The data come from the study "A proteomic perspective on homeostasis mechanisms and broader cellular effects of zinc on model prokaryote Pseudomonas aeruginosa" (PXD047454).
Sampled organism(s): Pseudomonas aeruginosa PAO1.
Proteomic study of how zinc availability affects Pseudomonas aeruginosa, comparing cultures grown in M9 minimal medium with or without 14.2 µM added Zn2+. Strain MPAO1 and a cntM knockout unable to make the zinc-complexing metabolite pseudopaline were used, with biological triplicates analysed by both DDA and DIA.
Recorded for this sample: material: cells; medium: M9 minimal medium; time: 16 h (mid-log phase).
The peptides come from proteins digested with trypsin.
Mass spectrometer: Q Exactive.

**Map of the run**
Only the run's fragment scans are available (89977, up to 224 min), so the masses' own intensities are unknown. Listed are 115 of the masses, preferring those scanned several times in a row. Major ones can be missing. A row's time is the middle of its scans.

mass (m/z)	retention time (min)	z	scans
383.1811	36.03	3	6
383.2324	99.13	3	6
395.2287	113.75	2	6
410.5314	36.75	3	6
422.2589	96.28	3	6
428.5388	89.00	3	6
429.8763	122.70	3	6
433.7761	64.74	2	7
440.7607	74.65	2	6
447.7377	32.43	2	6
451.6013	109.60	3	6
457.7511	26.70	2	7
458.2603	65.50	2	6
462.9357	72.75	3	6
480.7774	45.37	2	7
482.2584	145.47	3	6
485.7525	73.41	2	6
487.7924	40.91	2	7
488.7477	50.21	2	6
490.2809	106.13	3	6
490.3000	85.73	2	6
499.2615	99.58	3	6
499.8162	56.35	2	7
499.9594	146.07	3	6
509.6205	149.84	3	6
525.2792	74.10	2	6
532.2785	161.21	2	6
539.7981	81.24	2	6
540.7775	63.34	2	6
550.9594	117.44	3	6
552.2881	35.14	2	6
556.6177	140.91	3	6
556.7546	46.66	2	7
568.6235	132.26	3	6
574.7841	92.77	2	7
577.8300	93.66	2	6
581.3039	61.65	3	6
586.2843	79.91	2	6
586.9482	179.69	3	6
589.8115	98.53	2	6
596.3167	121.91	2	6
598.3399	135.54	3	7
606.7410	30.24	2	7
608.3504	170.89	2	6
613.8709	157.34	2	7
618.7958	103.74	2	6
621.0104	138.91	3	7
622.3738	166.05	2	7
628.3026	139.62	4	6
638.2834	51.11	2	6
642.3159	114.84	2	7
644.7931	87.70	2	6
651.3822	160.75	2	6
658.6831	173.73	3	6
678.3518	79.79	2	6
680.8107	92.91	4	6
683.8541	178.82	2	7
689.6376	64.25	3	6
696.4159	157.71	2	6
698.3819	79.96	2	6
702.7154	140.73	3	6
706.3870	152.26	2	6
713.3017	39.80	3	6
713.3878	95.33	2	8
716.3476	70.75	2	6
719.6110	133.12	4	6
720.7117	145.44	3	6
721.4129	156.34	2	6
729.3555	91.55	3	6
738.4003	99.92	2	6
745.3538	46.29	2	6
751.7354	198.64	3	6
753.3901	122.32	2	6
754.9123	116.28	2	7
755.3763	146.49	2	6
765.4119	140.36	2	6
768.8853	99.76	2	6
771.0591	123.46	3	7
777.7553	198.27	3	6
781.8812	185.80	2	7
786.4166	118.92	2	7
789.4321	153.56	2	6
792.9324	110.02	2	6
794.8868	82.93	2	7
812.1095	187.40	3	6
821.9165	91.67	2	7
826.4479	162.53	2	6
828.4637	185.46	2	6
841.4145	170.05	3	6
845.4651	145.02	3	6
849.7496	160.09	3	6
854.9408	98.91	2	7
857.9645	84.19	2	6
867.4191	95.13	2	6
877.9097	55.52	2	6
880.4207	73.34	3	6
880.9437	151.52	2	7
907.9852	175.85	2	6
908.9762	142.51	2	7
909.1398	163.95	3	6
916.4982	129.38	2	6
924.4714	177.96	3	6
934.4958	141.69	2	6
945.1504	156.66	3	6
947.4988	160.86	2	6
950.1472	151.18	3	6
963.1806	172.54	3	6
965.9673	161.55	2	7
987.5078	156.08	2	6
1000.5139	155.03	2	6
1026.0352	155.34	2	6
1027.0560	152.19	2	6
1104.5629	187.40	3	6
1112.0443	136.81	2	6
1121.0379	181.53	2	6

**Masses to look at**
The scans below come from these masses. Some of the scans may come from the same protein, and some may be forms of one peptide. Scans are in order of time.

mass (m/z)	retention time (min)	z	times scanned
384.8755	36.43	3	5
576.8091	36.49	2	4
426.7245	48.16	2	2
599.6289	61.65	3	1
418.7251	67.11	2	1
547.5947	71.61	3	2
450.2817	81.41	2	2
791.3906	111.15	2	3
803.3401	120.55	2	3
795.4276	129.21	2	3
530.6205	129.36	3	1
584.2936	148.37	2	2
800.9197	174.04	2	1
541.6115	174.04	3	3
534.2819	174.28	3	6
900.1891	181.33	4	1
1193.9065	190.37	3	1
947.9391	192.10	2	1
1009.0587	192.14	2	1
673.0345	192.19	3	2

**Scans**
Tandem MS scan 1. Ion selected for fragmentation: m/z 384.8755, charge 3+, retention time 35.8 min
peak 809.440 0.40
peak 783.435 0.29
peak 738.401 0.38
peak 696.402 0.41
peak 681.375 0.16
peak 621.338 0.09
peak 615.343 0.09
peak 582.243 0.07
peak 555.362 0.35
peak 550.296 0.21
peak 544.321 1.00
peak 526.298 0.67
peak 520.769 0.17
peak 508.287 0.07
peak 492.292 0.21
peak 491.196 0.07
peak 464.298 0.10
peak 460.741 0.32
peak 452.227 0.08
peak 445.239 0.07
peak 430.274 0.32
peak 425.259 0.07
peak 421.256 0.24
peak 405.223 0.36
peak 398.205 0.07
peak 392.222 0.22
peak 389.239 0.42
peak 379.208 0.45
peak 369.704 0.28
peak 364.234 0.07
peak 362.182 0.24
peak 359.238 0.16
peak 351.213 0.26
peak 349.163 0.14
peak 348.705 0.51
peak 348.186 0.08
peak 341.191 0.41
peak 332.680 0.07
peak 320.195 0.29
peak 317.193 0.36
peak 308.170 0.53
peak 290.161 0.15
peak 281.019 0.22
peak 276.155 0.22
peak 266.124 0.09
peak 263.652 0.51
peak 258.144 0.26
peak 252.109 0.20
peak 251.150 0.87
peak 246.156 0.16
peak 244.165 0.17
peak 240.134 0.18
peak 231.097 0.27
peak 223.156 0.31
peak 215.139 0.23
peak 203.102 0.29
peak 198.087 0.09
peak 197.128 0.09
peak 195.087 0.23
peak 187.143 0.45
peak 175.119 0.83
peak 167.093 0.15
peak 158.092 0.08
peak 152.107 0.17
ID: LTEAGHNLAAR 0.99
Protein: Molybdenum cofactor biosynthesis protein B (moaB2, Q9HZH7)
Identified fragments: y1-NH3 at 158.092 | y1 at 175.119 | a2 at 187.143 | b2-H2O at 197.128 | b2 at 215.139 | y2 at 246.156 | int. AGH at 266.124 | y3 at 317.193 | y6-NH3(2+) at 332.680 | y6(2+) at 341.191 | y7(2+) at 369.704 | y8(2+) at 405.223 | y4 at 430.274 | y9-H2O(2+) at 460.741 | y5 at 544.321 | y6 at 681.375 | y7 at 738.401 | y8 at 809.440

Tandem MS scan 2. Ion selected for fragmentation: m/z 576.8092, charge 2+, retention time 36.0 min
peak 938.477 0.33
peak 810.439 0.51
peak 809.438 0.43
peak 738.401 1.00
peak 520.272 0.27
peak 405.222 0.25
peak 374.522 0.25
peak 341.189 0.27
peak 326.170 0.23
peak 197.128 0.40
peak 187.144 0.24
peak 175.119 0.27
Same neutral mass as scan 1, at another charge and at about the same time. The peaks in common include that scan's y1, y7, y8 and y8(2+).
ID: LTEAGHNLAAR 0.99
Protein: Molybdenum cofactor biosynthesis protein B (moaB2, Q9HZH7)
Identified fragments: y1 at 175.119 | a2 at 187.144 | b2-H2O at 197.128 | b3-H2O at 326.170 | y8(2+) at 405.222 | y10(2+) at 520.272 | y7 at 738.401 | y8 at 809.438 | y9 at 938.477

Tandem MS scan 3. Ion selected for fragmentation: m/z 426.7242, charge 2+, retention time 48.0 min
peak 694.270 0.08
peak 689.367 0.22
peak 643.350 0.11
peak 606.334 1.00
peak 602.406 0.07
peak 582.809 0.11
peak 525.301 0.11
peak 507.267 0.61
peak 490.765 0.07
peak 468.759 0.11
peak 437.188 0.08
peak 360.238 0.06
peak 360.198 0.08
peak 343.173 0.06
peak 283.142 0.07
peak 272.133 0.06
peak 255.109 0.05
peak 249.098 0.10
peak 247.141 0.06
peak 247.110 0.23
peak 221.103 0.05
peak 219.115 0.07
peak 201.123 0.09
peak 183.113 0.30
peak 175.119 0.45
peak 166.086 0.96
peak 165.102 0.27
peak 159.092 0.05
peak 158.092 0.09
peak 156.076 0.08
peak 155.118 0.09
ID: VM(ox)VFANR 0.99
Protein: ATP-dependent RNA helicase RhlB (rhlB, Q9HXE5)
Identified fragments: y1-NH3 at 158.092 | y1 at 175.119 | b2-CH4SO at 183.113 | a2 at 219.115 | b2 at 247.110 | y2-NH3 at 272.133 | y3-NH3 at 343.173 | y3 at 360.198 | y4 at 507.267 | y5 at 606.334 | y6-CH4SO at 689.367

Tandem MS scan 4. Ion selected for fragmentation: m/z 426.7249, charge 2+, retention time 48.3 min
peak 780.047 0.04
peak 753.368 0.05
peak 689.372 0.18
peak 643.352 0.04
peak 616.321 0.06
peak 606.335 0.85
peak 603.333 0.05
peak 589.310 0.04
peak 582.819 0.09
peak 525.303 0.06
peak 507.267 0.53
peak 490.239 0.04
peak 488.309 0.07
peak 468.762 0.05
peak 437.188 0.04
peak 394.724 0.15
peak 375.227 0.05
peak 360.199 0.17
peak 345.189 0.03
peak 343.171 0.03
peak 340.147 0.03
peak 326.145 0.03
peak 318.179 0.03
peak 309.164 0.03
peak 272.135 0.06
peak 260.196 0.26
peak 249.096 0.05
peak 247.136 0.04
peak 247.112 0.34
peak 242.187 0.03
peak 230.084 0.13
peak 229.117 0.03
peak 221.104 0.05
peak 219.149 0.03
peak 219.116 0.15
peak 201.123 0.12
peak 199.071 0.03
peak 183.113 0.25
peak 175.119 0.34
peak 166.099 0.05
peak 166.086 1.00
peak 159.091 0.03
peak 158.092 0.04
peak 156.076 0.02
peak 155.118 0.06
The same precursor as scan 3 and at about the same time. The peaks in common include scan 3's b2, y1, y3, y4 and y5.
ID: VM(ox)VFANR 0.99
Protein: ATP-dependent RNA helicase RhlB (rhlB, Q9HXE5)
Identified fragments: y1-NH3 at 158.092 | y1 at 175.119 | b2-CH4SO at 183.113 | a2 at 219.116 | b2 at 247.112 | y2-NH3 at 272.135 | int. VFA at 318.179 | y3-NH3 at 343.171 | y3 at 360.199 | prec-CH4SO(2+) at 394.724 | y4-NH3 at 490.239 | y4 at 507.267 | y5-NH3 at 589.310 | y5 at 606.335 | y6-CH4SO at 689.372 | y6 at 753.368

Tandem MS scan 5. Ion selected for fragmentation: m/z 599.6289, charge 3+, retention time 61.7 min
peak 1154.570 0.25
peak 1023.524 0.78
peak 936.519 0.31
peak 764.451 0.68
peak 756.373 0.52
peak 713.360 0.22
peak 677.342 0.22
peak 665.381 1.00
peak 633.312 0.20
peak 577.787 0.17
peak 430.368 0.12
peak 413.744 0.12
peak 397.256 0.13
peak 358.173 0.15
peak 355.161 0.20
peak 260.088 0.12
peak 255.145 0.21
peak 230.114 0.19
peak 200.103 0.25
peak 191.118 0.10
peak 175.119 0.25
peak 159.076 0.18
ID: DGISAAQMSGDVPQHKR 0.99
Protein: ATP-dependent RNA helicase RhlB (rhlB, Q9HXE5)
Identified fragments: int. SA at 159.076 | y1 at 175.119 | int. AQ at 200.103 | int. SAA at 230.114 | int. SGD at 260.088 | b4-H2O at 355.161 | int. SAAQ at 358.173 | y10(2+) at 577.787 | y11-NH3(2+) at 633.312 | y5 at 665.381 | y12(2+) at 677.342 | y14(2+) at 756.373 | y6 at 764.451 | y9 at 1023.524 | y10 at 1154.570

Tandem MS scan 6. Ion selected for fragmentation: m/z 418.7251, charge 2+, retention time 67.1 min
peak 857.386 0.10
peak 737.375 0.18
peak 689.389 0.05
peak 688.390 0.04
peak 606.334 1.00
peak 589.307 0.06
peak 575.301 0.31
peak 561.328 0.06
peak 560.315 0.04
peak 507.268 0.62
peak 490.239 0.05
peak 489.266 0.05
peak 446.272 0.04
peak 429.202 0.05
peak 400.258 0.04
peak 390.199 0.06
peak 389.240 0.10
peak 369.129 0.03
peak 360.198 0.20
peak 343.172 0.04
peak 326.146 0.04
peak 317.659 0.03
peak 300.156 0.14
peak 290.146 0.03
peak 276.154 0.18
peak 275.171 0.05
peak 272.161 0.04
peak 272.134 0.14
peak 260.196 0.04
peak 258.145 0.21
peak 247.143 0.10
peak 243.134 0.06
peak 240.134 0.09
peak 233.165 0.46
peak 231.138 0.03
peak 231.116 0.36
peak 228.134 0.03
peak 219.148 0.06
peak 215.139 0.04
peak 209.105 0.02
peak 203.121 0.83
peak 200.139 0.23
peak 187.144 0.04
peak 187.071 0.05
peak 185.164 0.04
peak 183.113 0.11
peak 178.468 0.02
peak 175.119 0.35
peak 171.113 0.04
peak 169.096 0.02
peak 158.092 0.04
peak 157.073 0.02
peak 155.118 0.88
Relative to scan 3, this peptide measures about 16.00 Da lighter. The peaks in common include that scan's y1, y3, y4 and y5. Moved by the same mass: that scan's b2 to 231.116.
ID: VMVFANR 0.99
Protein: ATP-dependent RNA helicase RhlB (rhlB, Q9HXE5)
Identified fragments: y1-NH3 at 158.092 | y1 at 175.119 | a2 at 203.121 | int. VF-CO at 219.148 | b2 at 231.116 | int. VF at 247.143 | y2-NH3 at 272.134 | y3-NH3 at 343.172 | y3 at 360.198 | y4-NH3 at 490.239 | y4 at 507.268 | y5-NH3 at 589.307 | y5 at 606.334 | y6 at 737.375

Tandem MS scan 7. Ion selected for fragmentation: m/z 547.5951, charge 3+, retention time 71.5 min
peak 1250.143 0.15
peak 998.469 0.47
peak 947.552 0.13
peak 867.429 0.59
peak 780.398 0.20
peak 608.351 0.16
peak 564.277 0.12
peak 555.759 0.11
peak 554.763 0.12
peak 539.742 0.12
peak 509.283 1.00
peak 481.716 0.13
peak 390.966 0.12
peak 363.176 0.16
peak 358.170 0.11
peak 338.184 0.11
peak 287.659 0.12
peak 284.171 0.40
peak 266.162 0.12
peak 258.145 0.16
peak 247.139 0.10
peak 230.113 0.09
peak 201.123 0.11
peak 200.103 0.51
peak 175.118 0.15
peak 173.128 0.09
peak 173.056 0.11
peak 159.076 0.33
Against scan 5, the neutral mass is about 156.10 Da lighter. Shifted by that mass: that scan's y5 to 509.283 (y4 here), y6 to 608.351 (y5 here), y9 to 867.429 (y8 here), y10 to 998.469 (y9 here).
ID: DGISAAQMSGDVPQHK 0.90
Protein: ATP-dependent RNA helicase RhlB (rhlB, Q9HXE5)
Identified fragments: int. SA at 159.076 | b2 at 173.056 | int. IS-CO at 173.128 | int. AQ at 200.103 | int. IS at 201.123 | int. SAA at 230.113 | a3 at 258.145 | y2-H2O at 266.162 | y2 at 284.171 | int. SAAQ at 358.170 | int. PQH at 363.176 | y4 at 509.283 | y10-H2O(2+) at 554.763 | y5 at 608.351 | y7 at 780.398 | y8 at 867.429 | y9 at 998.469

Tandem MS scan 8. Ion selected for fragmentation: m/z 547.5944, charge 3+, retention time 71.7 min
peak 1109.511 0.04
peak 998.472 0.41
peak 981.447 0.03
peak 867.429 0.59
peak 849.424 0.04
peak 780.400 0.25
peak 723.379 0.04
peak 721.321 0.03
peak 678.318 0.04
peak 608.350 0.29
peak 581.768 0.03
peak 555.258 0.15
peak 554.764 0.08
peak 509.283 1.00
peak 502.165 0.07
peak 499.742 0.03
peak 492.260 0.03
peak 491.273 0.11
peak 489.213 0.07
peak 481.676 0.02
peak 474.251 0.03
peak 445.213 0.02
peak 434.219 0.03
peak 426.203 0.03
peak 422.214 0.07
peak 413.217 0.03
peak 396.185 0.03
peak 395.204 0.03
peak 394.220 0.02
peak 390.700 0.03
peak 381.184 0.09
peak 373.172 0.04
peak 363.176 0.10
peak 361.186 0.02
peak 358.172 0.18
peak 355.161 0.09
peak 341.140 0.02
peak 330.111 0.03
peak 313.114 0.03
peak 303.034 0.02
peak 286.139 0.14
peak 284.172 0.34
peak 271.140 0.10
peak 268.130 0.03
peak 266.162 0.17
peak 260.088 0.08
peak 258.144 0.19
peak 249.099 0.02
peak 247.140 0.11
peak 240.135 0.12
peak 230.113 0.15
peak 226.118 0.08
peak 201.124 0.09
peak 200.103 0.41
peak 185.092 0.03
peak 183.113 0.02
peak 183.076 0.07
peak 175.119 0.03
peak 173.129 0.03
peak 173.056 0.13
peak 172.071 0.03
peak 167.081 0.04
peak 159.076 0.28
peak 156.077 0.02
Same precursor as scan 7 and at about the same time. Recurring here: scan 7's b2, y2, y4, y5, y7, y8 and y9.
ID: DGISAAQMSGDVPQHK 0.99
Protein: ATP-dependent RNA helicase RhlB (rhlB, Q9HXE5)
Identified fragments: int. SA at 159.076 | b2 at 173.056 | int. IS-CO at 173.129 | int. IS-H2O at 183.113 | int. AQ at 200.103 | int. IS at 201.124 | int. PQ at 226.118 | int. SAA at 230.113 | a3 at 258.144 | int. SGD at 260.088 | y2-H2O at 266.162 | b3-H2O at 268.130 | int. AAQ at 271.140 | y2 at 284.172 | b3 at 286.139 | b4-H2O at 355.161 | int. SAAQ at 358.172 | int. PQH at 363.176 | b4 at 373.172 | y7(2+) at 390.700 | y3-H2O at 394.220 | y3-NH3 at 395.204 | b5-H2O at 426.203 | y8(2+) at 434.219 | y4-H2O at 491.273 | y4-NH3 at 492.260 | y9(2+) at 499.742 | y4 at 509.283 | y10-H2O(2+) at 554.764 | y10-NH3(2+) at 555.258 | y5 at 608.350 | y13(2+) at 678.318 | y6 at 723.379 | y7 at 780.400 | y8-H2O at 849.424 | y8 at 867.429 | y9-NH3 at 981.447 | y9 at 998.472 | y10-NH3 at 1109.511

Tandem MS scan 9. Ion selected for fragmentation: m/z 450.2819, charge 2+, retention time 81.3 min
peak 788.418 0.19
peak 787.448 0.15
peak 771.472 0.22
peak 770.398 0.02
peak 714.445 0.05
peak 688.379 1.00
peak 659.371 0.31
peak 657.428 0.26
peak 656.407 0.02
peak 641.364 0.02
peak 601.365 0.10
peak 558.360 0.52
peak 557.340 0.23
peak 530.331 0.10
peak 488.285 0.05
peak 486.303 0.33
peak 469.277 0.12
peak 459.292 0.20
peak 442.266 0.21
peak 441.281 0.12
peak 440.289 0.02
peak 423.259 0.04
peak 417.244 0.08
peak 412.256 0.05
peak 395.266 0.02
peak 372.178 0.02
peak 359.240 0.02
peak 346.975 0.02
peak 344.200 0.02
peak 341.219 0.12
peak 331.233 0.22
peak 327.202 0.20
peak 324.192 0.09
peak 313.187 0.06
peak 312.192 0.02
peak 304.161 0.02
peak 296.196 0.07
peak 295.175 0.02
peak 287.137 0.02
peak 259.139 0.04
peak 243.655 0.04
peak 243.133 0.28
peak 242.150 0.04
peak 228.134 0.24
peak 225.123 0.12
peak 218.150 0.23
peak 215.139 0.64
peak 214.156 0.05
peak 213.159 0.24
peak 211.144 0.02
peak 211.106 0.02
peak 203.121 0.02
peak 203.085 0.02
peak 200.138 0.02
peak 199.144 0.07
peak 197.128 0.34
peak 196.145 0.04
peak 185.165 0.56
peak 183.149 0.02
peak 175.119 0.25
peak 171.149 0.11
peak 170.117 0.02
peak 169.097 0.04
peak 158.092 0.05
ID: ELVVQIAK 0.99
Protein: ATP-dependent RNA helicase RhlB (rhlB, Q9HXE5)
Identified fragments: y2-H2O at 200.138 | a2 at 215.139 | y2 at 218.150 | b2-H2O at 225.123 | b2 at 243.133 | int. QIA at 313.187 | b3-H2O at 324.192 | int. VVQ at 327.202 | y3 at 331.233 | int. VQI at 341.219 | int. VQIA at 412.256 | b4-H2O at 423.259 | int. LVVQ at 440.289 | y4-H2O at 441.281 | y4-NH3 at 442.266 | y4 at 459.292 | y5 at 558.360 | y6 at 657.428
Probably mixed in: KGILELAR (2+), giving y1 at 175.119 | y3 at 359.240 | y4 at 488.285 | y5 at 601.365 | y6 at 714.445 | y7 at 771.472

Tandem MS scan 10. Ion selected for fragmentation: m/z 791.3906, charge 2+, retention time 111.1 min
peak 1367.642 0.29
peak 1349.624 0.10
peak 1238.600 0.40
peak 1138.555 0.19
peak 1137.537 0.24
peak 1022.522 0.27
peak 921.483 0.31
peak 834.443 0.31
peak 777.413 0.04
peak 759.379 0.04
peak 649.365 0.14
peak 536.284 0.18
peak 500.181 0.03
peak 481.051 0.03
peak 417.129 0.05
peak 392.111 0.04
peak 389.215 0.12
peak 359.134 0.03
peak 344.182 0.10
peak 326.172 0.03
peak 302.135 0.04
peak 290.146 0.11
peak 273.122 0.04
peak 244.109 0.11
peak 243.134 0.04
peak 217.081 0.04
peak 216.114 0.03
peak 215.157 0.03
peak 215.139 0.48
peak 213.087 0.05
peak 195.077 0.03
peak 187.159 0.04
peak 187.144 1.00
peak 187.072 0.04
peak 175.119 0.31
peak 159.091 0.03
ID: TLETDTSGQLFVDR 0.99
Protein: Molybdenum cofactor biosynthesis protein B (moaB2, Q9HZH7)
Identified fragments: y1 at 175.119 | a2 at 187.144 | b2 at 215.139 | int. TD at 217.081 | int. LE at 243.134 | y2-NH3 at 273.122 | y2 at 290.146 | b3-H2O at 326.172 | b3 at 344.182 | y3 at 389.215 | y4 at 536.284 | y5 at 649.365 | y7 at 834.443 | y8 at 921.483 | y9 at 1022.522 | y10 at 1137.537 | y11 at 1238.600 | y12-H2O at 1349.624 | y12 at 1367.642

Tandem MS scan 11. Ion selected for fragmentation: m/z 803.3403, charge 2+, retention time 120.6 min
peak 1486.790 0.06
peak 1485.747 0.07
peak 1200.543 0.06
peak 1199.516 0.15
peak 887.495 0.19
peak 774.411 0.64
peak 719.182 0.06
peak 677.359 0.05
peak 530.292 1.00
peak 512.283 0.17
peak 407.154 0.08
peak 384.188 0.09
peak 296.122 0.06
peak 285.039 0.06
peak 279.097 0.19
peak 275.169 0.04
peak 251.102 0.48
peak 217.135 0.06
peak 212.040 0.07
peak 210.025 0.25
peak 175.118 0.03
ID: no reliable match

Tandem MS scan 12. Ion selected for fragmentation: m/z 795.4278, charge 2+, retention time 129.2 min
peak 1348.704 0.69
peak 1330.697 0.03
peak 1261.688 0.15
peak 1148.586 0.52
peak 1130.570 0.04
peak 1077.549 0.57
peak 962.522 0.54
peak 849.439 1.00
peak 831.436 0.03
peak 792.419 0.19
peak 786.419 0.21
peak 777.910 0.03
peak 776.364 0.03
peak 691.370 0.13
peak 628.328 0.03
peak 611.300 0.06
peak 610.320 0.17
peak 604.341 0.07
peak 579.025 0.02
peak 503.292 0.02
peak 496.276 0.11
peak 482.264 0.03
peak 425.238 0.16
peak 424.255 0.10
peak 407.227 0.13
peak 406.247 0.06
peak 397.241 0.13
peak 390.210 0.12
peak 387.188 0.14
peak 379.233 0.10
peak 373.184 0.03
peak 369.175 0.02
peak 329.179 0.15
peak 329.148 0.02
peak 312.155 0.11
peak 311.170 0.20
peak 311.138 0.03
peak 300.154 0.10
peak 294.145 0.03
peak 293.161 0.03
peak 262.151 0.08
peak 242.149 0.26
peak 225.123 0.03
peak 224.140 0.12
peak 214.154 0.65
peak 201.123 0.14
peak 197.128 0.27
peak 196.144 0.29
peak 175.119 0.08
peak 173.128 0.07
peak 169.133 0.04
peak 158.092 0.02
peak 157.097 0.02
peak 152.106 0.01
ID: QISLADIGTSTIQSR 0.99
Protein: Molybdenum cofactor biosynthesis protein B (moaB2, Q9HZH7)
Identified fragments: y1-NH3 at 158.092 | int. IS-CO at 173.128 | y1 at 175.119 | int. IS at 201.123 | a2 at 214.154 | b2-H2O at 224.140 | b2-NH3 at 225.123 | b2 at 242.149 | y2 at 262.151 | int. LAD at 300.154 | b3-H2O at 311.170 | b3-NH3 at 312.155 | b3 at 329.179 | y3-NH3 at 373.184 | int. SLAD at 387.188 | y3 at 390.210 | b4-H2O at 424.255 | b4-NH3 at 425.238 | b5-NH3 at 496.276 | y4 at 503.292 | y5 at 604.341 | b6-H2O at 610.320 | b6-NH3 at 611.300 | b6 at 628.328 | y6 at 691.370 | prec-H2O(2+) at 786.419 | y7 at 792.419 | y8-H2O at 831.436 | y8 at 849.439 | y9 at 962.522 | y10 at 1077.549 | y11-H2O at 1130.570 | y11 at 1148.586 | y13-H2O at 1330.697 | y13 at 1348.704

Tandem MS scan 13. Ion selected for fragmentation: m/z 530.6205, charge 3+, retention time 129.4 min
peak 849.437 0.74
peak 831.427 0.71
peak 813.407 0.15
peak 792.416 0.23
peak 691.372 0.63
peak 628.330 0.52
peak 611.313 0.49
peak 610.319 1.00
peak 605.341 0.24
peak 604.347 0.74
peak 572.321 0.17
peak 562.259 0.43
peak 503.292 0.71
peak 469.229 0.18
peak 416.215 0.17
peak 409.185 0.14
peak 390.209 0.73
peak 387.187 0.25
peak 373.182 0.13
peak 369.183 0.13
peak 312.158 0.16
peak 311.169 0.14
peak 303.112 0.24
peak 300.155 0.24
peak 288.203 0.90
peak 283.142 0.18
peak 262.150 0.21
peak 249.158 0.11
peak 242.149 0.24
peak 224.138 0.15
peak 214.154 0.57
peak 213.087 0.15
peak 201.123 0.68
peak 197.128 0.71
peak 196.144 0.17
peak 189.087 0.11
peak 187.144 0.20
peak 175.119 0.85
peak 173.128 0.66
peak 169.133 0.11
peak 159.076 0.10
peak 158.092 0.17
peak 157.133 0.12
Same neutral mass as scan 12, in a different charge state and at about the same time. The peaks in common include scan 12's y1, y2, y3, y4, y5, y6, y7 and y8.
ID: QISLADIGTSTIQSR 0.99
Protein: Molybdenum cofactor biosynthesis protein B (moaB2, Q9HZH7)
Identified fragments: y1-NH3 at 158.092 | int. GT at 159.076 | int. IS-CO at 173.128 | y1 at 175.119 | int. TS at 189.087 | int. IS at 201.123 | a2 at 214.154 | b2-H2O at 224.138 | b2 at 242.149 | y2 at 262.150 | int. LAD at 300.155 | b3-H2O at 311.169 | b3-NH3 at 312.158 | y3-NH3 at 373.182 | int. SLAD at 387.187 | y3 at 390.209 | y8-H2O(2+) at 416.215 | y4 at 503.292 | y5 at 604.347 | b6-H2O at 610.319 | b6 at 628.330 | y6 at 691.372 | y7 at 792.416 | y8-H2O at 831.427 | y8 at 849.437

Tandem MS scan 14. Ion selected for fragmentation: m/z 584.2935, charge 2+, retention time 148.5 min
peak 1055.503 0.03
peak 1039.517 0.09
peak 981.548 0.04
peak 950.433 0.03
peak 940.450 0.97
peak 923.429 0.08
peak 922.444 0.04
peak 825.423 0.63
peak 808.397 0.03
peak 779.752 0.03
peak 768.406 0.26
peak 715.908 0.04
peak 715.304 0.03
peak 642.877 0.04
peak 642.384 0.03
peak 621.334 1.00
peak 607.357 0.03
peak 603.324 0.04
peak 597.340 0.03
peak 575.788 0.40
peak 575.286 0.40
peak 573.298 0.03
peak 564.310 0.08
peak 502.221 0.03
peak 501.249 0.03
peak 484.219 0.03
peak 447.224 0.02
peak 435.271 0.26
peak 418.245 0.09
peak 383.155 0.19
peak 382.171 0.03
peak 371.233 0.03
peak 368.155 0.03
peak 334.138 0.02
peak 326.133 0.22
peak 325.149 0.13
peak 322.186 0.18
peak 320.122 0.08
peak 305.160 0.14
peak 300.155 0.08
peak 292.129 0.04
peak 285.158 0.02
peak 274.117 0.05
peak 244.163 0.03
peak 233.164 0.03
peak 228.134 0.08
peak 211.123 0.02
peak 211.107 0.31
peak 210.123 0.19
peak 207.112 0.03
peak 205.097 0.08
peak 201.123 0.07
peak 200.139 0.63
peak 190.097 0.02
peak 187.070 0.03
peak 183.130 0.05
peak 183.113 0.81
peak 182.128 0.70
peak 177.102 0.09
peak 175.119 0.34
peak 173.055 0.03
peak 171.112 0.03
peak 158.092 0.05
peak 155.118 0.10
ID: QVDGFGELFR 0.99
Protein: Molybdenum cofactor biosynthesis protein B (moaB2, Q9HZH7)
Identified fragments: y1-NH3 at 158.092 | int. DG at 173.055 | y1 at 175.119 | int. GF-CO at 177.102 | int. GE at 187.070 | a2 at 200.139 | int. GF at 205.097 | b2-H2O at 210.123 | b2-NH3 at 211.107 | b2 at 228.134 | int. GEL at 300.155 | y2-NH3 at 305.160 | int. DGF at 320.122 | y2 at 322.186 | b3-H2O at 325.149 | b3-NH3 at 326.133 | int. FGE at 334.138 | b4-H2O at 382.171 | b4-NH3 at 383.155 | y3-NH3 at 418.245 | y3 at 435.271 | int. FGEL at 447.224 | y4 at 564.310 | prec-H2O(2+) at 575.286 | prec-H2O(2+) iso1 at 575.788 | y5-H2O at 603.324 | y5 at 621.334 | b7-H2O at 715.304 | y6 at 768.406 | y7-NH3 at 808.397 | y7 at 825.423 | y8-H2O at 922.444 | y8-NH3 at 923.429 | y8 at 940.450 | y9 at 1039.517

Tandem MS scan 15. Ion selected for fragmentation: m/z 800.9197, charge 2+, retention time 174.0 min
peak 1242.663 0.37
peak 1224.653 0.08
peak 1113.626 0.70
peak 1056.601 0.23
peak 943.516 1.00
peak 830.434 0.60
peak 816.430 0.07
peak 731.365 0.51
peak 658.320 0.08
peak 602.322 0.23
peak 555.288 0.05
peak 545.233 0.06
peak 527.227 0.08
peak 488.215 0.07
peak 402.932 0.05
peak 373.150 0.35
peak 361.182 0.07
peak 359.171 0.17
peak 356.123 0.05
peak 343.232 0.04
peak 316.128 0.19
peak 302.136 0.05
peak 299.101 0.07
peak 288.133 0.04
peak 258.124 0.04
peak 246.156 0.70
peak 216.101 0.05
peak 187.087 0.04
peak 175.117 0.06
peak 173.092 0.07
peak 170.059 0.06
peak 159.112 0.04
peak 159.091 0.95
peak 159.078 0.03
ID: TAWEGILVEQLDAR 0.99
Protein: Molybdenum cofactor biosynthesis protein B (moaB2, Q9HZH7)
Identified fragments: imm W at 159.091 | b2 at 173.092 | y1 at 175.117 | y2 at 246.156 | int. AW at 258.124 | int. WE-CO at 288.133 | int. WE at 316.128 | b3 at 359.171 | y3 at 361.182 | int. WEG at 373.150 | b4 at 488.215 | b5-H2O at 527.227 | b5 at 545.233 | y5 at 602.322 | b6 at 658.320 | y6 at 731.365 | y7 at 830.434 | y8 at 943.516 | y9 at 1056.601 | y10 at 1113.626 | y11-H2O at 1224.653 | y11 at 1242.663

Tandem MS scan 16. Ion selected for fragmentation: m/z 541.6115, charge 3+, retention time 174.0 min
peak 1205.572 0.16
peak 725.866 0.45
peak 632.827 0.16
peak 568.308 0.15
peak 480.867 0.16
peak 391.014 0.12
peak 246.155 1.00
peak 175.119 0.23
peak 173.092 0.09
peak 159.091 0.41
ID: TAWEGILVEQLDAR with a sodium ion in place of a proton (+21.982 Da) (unlocalised) 0.40
Protein: Molybdenum cofactor biosynthesis protein B (moaB2, Q9HZH7), if the peptide is right
Identified fragments: imm W at 159.091 | b2 at 173.092 | y1 at 175.119 | y2 at 246.155 | y10(2+) at 568.308 | y11(2+) at 632.827 | y12(2+) at 725.866

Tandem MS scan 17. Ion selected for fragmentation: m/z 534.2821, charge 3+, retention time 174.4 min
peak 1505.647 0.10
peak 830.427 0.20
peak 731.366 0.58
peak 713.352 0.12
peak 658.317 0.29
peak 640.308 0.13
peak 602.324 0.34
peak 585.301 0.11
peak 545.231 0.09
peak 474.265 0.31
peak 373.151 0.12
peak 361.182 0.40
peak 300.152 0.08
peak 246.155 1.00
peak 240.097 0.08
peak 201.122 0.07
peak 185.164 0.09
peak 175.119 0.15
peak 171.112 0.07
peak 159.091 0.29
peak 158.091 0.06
Same neutral mass as scan 15, in a different charge state and at about the same time. Shared peaks include scan 15's b5, b6, y1, y2, y3, y5, y6 and y7.
ID: TAWEGILVEQLDAR 0.99
Protein: Molybdenum cofactor biosynthesis protein B (moaB2, Q9HZH7)
Identified fragments: y1-NH3 at 158.091 | imm W at 159.091 | int. GI at 171.112 | y1 at 175.119 | y2 at 246.155 | int. EGI at 300.152 | y3 at 361.182 | int. WEG at 373.151 | y4 at 474.265 | b5 at 545.231 | y5-NH3 at 585.301 | y5 at 602.324 | b6-H2O at 640.308 | b6 at 658.317 | y6-H2O at 713.352 | y6 at 731.366 | y7 at 830.427

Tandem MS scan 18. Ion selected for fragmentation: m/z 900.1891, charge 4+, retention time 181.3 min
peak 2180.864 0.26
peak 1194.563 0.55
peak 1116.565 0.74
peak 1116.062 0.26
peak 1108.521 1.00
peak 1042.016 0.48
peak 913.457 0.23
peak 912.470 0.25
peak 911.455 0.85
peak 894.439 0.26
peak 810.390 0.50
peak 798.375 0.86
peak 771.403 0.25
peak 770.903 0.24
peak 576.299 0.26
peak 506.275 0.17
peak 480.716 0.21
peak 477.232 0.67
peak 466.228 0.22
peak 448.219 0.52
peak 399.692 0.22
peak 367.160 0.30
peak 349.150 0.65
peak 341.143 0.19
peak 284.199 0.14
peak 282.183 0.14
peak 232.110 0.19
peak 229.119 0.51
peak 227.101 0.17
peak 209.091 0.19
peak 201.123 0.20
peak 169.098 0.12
ID: QWTVDPAIVEIEPENVASDTVEQHVYAVAGSDK picked at isotope +1 0.60
Protein: ATP-dependent RNA helicase RhlB (rhlB, Q9HXE5), if the peptide is right
Identified fragments: int. PEN at 341.143 | y5 at 477.232 | y6 at 576.299 | b7 at 798.375 | y8 at 810.390 | b8-NH3 at 894.439 | b8 at 911.455 | y21(2+) at 1108.521

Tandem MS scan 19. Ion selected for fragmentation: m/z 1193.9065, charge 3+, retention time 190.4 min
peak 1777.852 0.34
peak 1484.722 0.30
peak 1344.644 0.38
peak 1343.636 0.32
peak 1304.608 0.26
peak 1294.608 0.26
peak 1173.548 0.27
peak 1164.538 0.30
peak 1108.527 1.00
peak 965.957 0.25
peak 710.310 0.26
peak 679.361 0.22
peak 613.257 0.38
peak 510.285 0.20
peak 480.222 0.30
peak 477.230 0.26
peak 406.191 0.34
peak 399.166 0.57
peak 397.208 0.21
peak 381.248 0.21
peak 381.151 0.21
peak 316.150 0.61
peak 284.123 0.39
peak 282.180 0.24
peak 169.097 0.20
ID: (pyro)-QWTVDPAIVEIEPENVASDTVEQHVYAVAGSDK 0.60
Protein: ATP-dependent RNA helicase RhlB (rhlB, Q9HXE5), if the peptide is right
Identified fragments: int. PA at 169.097 | int. PAI at 282.180 | int. DPA at 284.123 | int. TVD at 316.150 | b3-H2O at 381.151 | int. PAIV at 381.248 | int. DPAI at 397.208 | b3 at 399.166 | y4 at 406.191 | y5 at 477.230 | b4-H2O at 480.222 | int. PAIVE at 510.285 | b5 at 613.257 | b6 at 710.310 | y21(2+) at 1108.527 | y22-NH3(2+) at 1164.538 | y25(2+) at 1343.636

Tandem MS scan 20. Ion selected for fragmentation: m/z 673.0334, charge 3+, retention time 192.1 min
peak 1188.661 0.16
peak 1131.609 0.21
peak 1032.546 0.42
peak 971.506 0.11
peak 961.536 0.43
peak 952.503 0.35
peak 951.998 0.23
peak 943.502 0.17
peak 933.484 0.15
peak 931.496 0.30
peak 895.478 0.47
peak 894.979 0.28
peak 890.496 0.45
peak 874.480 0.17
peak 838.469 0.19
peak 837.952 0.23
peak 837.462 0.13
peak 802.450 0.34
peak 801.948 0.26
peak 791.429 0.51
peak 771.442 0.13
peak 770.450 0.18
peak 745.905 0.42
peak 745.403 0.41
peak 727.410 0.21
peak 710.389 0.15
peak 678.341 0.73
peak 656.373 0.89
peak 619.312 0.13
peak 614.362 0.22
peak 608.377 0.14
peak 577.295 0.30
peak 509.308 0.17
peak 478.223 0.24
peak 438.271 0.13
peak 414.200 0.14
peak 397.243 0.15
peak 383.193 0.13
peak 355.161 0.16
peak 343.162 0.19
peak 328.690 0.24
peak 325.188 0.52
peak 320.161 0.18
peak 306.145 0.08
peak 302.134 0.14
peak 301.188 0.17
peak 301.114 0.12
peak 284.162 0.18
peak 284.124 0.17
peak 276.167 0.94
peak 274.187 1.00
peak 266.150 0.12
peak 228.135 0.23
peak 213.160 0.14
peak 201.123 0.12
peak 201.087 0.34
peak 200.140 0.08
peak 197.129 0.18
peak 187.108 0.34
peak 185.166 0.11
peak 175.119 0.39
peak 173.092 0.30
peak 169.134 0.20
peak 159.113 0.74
ID: AETAFVPLNIAVLTVSDTR 0.99
Protein: Molybdenum cofactor biosynthesis protein B (moaB2, Q9HZH7)
Identified fragments: a2 at 173.092 | y1 at 175.119 | b2 at 201.087 | y2 at 276.167 | b3-H2O at 284.124 | b3 at 302.134 | int. TAF at 320.161 | int. PLN at 325.188 | b4-H2O at 355.161 | int. PLNI at 438.271 | y4 at 478.223 | int. PLNIA at 509.308 | y5 at 577.295 | int. PLNIAV at 608.377 | b6 at 619.312 | y6 at 678.341 | y7 at 791.429 | y8 at 890.496 | b9 at 943.502 | y9 at 961.536 | y11 at 1188.661
Probably mixed in: SVTSPVSLIVTGFAPVADVR (3+), giving b2 at 187.108 | y2 at 274.187 | y6 at 656.373 | y7 at 727.410 | y8 at 874.480 | y9 at 931.496 | y10 at 1032.546

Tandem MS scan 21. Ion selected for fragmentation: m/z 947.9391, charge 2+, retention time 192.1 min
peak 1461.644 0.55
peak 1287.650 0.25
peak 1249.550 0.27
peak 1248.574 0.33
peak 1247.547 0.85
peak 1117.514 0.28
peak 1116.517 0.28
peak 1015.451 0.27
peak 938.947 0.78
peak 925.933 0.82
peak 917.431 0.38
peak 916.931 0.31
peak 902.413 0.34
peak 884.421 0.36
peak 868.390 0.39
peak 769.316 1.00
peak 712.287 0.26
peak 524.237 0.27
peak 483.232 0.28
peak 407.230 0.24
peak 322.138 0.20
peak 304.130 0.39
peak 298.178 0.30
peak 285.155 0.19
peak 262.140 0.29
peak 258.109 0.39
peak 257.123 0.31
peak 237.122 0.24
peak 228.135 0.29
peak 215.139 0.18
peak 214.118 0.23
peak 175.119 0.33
ID: YTGLNVMTFVGGMDFDK 0.99
Protein: ATP-dependent RNA helicase RhlB (rhlB, Q9HXE5)
Identified fragments: int. NV at 214.118 | int. LN at 228.135 | a2 at 237.122 | y2 at 262.140 | int. GLN at 285.155 | b3-H2O at 304.130 | b3 at 322.138 | y4 at 524.237 | y6 at 712.287 | y7 at 769.316 | y8 at 868.390 | prec-H2O(2+) at 938.947 | y9 at 1015.451 | y10 at 1116.517 | y10 iso1 at 1117.514 | y11 at 1247.547

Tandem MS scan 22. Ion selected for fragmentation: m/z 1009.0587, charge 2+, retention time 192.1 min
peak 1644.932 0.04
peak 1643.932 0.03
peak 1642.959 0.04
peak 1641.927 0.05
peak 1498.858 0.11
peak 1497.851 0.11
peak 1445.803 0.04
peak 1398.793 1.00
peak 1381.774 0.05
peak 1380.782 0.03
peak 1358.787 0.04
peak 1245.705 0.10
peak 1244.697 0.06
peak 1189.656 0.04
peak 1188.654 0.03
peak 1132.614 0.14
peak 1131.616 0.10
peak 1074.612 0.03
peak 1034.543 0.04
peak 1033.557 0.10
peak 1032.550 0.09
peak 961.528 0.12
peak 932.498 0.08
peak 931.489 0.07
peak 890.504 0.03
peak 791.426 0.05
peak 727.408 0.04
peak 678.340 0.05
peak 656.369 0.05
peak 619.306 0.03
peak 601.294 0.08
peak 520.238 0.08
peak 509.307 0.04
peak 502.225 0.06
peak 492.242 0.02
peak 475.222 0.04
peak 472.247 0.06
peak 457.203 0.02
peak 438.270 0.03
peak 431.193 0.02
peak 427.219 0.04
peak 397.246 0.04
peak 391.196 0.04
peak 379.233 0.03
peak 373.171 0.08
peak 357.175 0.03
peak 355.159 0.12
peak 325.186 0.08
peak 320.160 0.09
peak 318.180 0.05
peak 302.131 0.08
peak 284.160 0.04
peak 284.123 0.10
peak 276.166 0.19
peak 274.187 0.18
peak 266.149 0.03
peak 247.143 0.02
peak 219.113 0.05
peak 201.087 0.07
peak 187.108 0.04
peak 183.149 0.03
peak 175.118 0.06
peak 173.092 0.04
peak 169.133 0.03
The same neutral mass as scan 20, in a different charge state and at about the same time. Recurring here: that scan's b3, b6, y1, y2, y6, y7, y9 and y11.
ID: AETAFVPLNIAVLTVSDTR 0.90
Protein: Molybdenum cofactor biosynthesis protein B (moaB2, Q9HZH7)
Identified fragments: a2 at 173.092 | y1 at 175.118 | b2 at 201.087 | int. AF at 219.113 | int. FV at 247.143 | y2 at 276.166 | b3-H2O at 284.123 | b3 at 302.131 | int. AFV at 318.180 | int. TAF at 320.160 | int. PLN at 325.186 | b4-H2O at 355.159 | b4 at 373.171 | y3 at 391.196 | int. PLNI at 438.270 | a5 at 492.242 | b5-H2O at 502.225 | int. PLNIA at 509.307 | b5 at 520.238 | b6-H2O at 601.294 | b6 at 619.306 | y6 at 678.340 | y7 at 791.426 | y9 at 961.528 | y10 at 1074.612 | y11 at 1188.654 | y11 iso1 at 1189.656 | y13-H2O at 1380.782 | y13-NH3 at 1381.774 | y13 at 1398.793 | y14 at 1497.851 | y14 iso1 at 1498.858 | y15 at 1644.932
Probably mixed in: SVTSPVSLIVTGFAPVADVR (2+), giving b2 at 187.108 | y2 at 274.187 | y6 at 656.369 | y7 at 727.408 | y10 at 1032.550 | y11 at 1131.616 | y12 at 1244.697

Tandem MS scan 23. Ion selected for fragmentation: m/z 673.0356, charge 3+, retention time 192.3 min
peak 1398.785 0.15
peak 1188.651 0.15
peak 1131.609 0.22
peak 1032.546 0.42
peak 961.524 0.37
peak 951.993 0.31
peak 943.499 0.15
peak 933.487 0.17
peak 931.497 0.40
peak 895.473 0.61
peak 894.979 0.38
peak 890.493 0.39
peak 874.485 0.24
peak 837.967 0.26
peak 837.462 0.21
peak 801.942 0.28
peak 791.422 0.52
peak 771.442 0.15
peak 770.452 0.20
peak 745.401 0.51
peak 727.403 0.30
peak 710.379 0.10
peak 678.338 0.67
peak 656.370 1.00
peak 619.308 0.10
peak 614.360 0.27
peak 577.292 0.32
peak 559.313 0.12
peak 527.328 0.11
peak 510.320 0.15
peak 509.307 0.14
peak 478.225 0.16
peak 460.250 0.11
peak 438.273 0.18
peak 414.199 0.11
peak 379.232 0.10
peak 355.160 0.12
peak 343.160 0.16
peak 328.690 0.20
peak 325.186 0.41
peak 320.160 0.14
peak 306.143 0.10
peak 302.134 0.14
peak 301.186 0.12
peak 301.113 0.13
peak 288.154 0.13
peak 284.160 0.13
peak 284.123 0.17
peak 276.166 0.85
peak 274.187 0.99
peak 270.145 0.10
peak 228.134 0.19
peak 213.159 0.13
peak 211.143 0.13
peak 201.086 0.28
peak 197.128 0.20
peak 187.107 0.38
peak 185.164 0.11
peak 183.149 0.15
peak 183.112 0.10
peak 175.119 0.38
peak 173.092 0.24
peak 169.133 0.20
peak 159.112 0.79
Same precursor as scan 20 and at about the same time. Recurring here: that scan's y2, y4, y5, y6, y7, y8, y9 and y11.
ID: AETAFVPLNIAVLTVSDTR 0.99
Protein: Molybdenum cofactor biosynthesis protein B (moaB2, Q9HZH7)
Identified fragments: a2 at 173.092 | y1 at 175.119 | b2 at 201.086 | y2 at 276.166 | b3-H2O at 284.123 | b3 at 302.134 | int. TAF at 320.160 | int. PLN at 325.186 | b4-H2O at 355.160 | int. PLNI at 438.273 | y4 at 478.225 | int. PLNIA at 509.307 | y5 at 577.292 | b6 at 619.308 | y6 at 678.338 | y7 at 791.422 | y8 at 890.493 | y9 at 961.524 | y11 at 1188.651 | y13 at 1398.785
Probably mixed in: SVTSPVSLIVTGFAPVADVR (3+), giving b2 at 187.107 | y2 at 274.187 | b3 at 288.154 | y4 at 460.250 | y6 at 656.370 | y7 at 727.403 | y9 at 931.497 | y10 at 1032.546 | y11 at 1131.609

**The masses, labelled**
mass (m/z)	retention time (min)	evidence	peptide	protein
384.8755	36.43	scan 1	LTEAGHNLAAR	moaB2
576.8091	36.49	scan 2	LTEAGHNLAAR	moaB2
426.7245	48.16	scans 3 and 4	VM(ox)VFANR	rhlB
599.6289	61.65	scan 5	DGISAAQMSGDVPQHKR	rhlB
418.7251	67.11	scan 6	VMVFANR	rhlB
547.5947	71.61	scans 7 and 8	DGISAAQMSGDVPQHK	rhlB
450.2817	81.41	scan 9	ELVVQIAK	rhlB
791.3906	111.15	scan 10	TLETDTSGQLFVDR	moaB2
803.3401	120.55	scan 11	unlabelled	-
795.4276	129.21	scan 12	QISLADIGTSTIQSR	moaB2
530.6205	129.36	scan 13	QISLADIGTSTIQSR	moaB2
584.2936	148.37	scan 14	QVDGFGELFR	moaB2
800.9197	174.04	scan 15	TAWEGILVEQLDAR	moaB2
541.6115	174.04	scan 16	TAWEGILVEQLDAR and a sodium ion in place of a proton (+21.982 Da), position not fixed by the fragments (only a guess)	moaB2, if the peptide is right
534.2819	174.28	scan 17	TAWEGILVEQLDAR	moaB2
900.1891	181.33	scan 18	QWTVDPAIVEIEPENVASDTVEQHVYAVAGSDK picked at isotope +1 (uncertain)	rhlB, if the peptide is right
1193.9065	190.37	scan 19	(pyro)-QWTVDPAIVEIEPENVASDTVEQHVYAVAGSDK (uncertain)	rhlB, if the peptide is right
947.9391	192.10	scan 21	YTGLNVMTFVGGMDFDK	rhlB
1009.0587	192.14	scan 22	AETAFVPLNIAVLTVSDTR	moaB2
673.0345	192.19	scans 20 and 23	AETAFVPLNIAVLTVSDTR	moaB2

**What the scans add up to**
- Scans 1, 2, 10, 12, 13, 14, 15, 17, 20, 22 and 23: 6 peptides of Molybdenum cofactor biosynthesis protein B (moaB2, Q9HZH7). These scans cover residues 5-48, 99-123 and 146-159 of its 179 residues. Scan 16 may belong here too.
- Scans 3, 4, 5, 6, 7, 8, 9 and 21: 5 peptides of ATP-dependent RNA helicase RhlB (rhlB, Q9HXE5). These scans cover residues 95-102, 110-126, 260-266 and 280-296 of its 397 residues. Scans 18 and 19 may belong here too.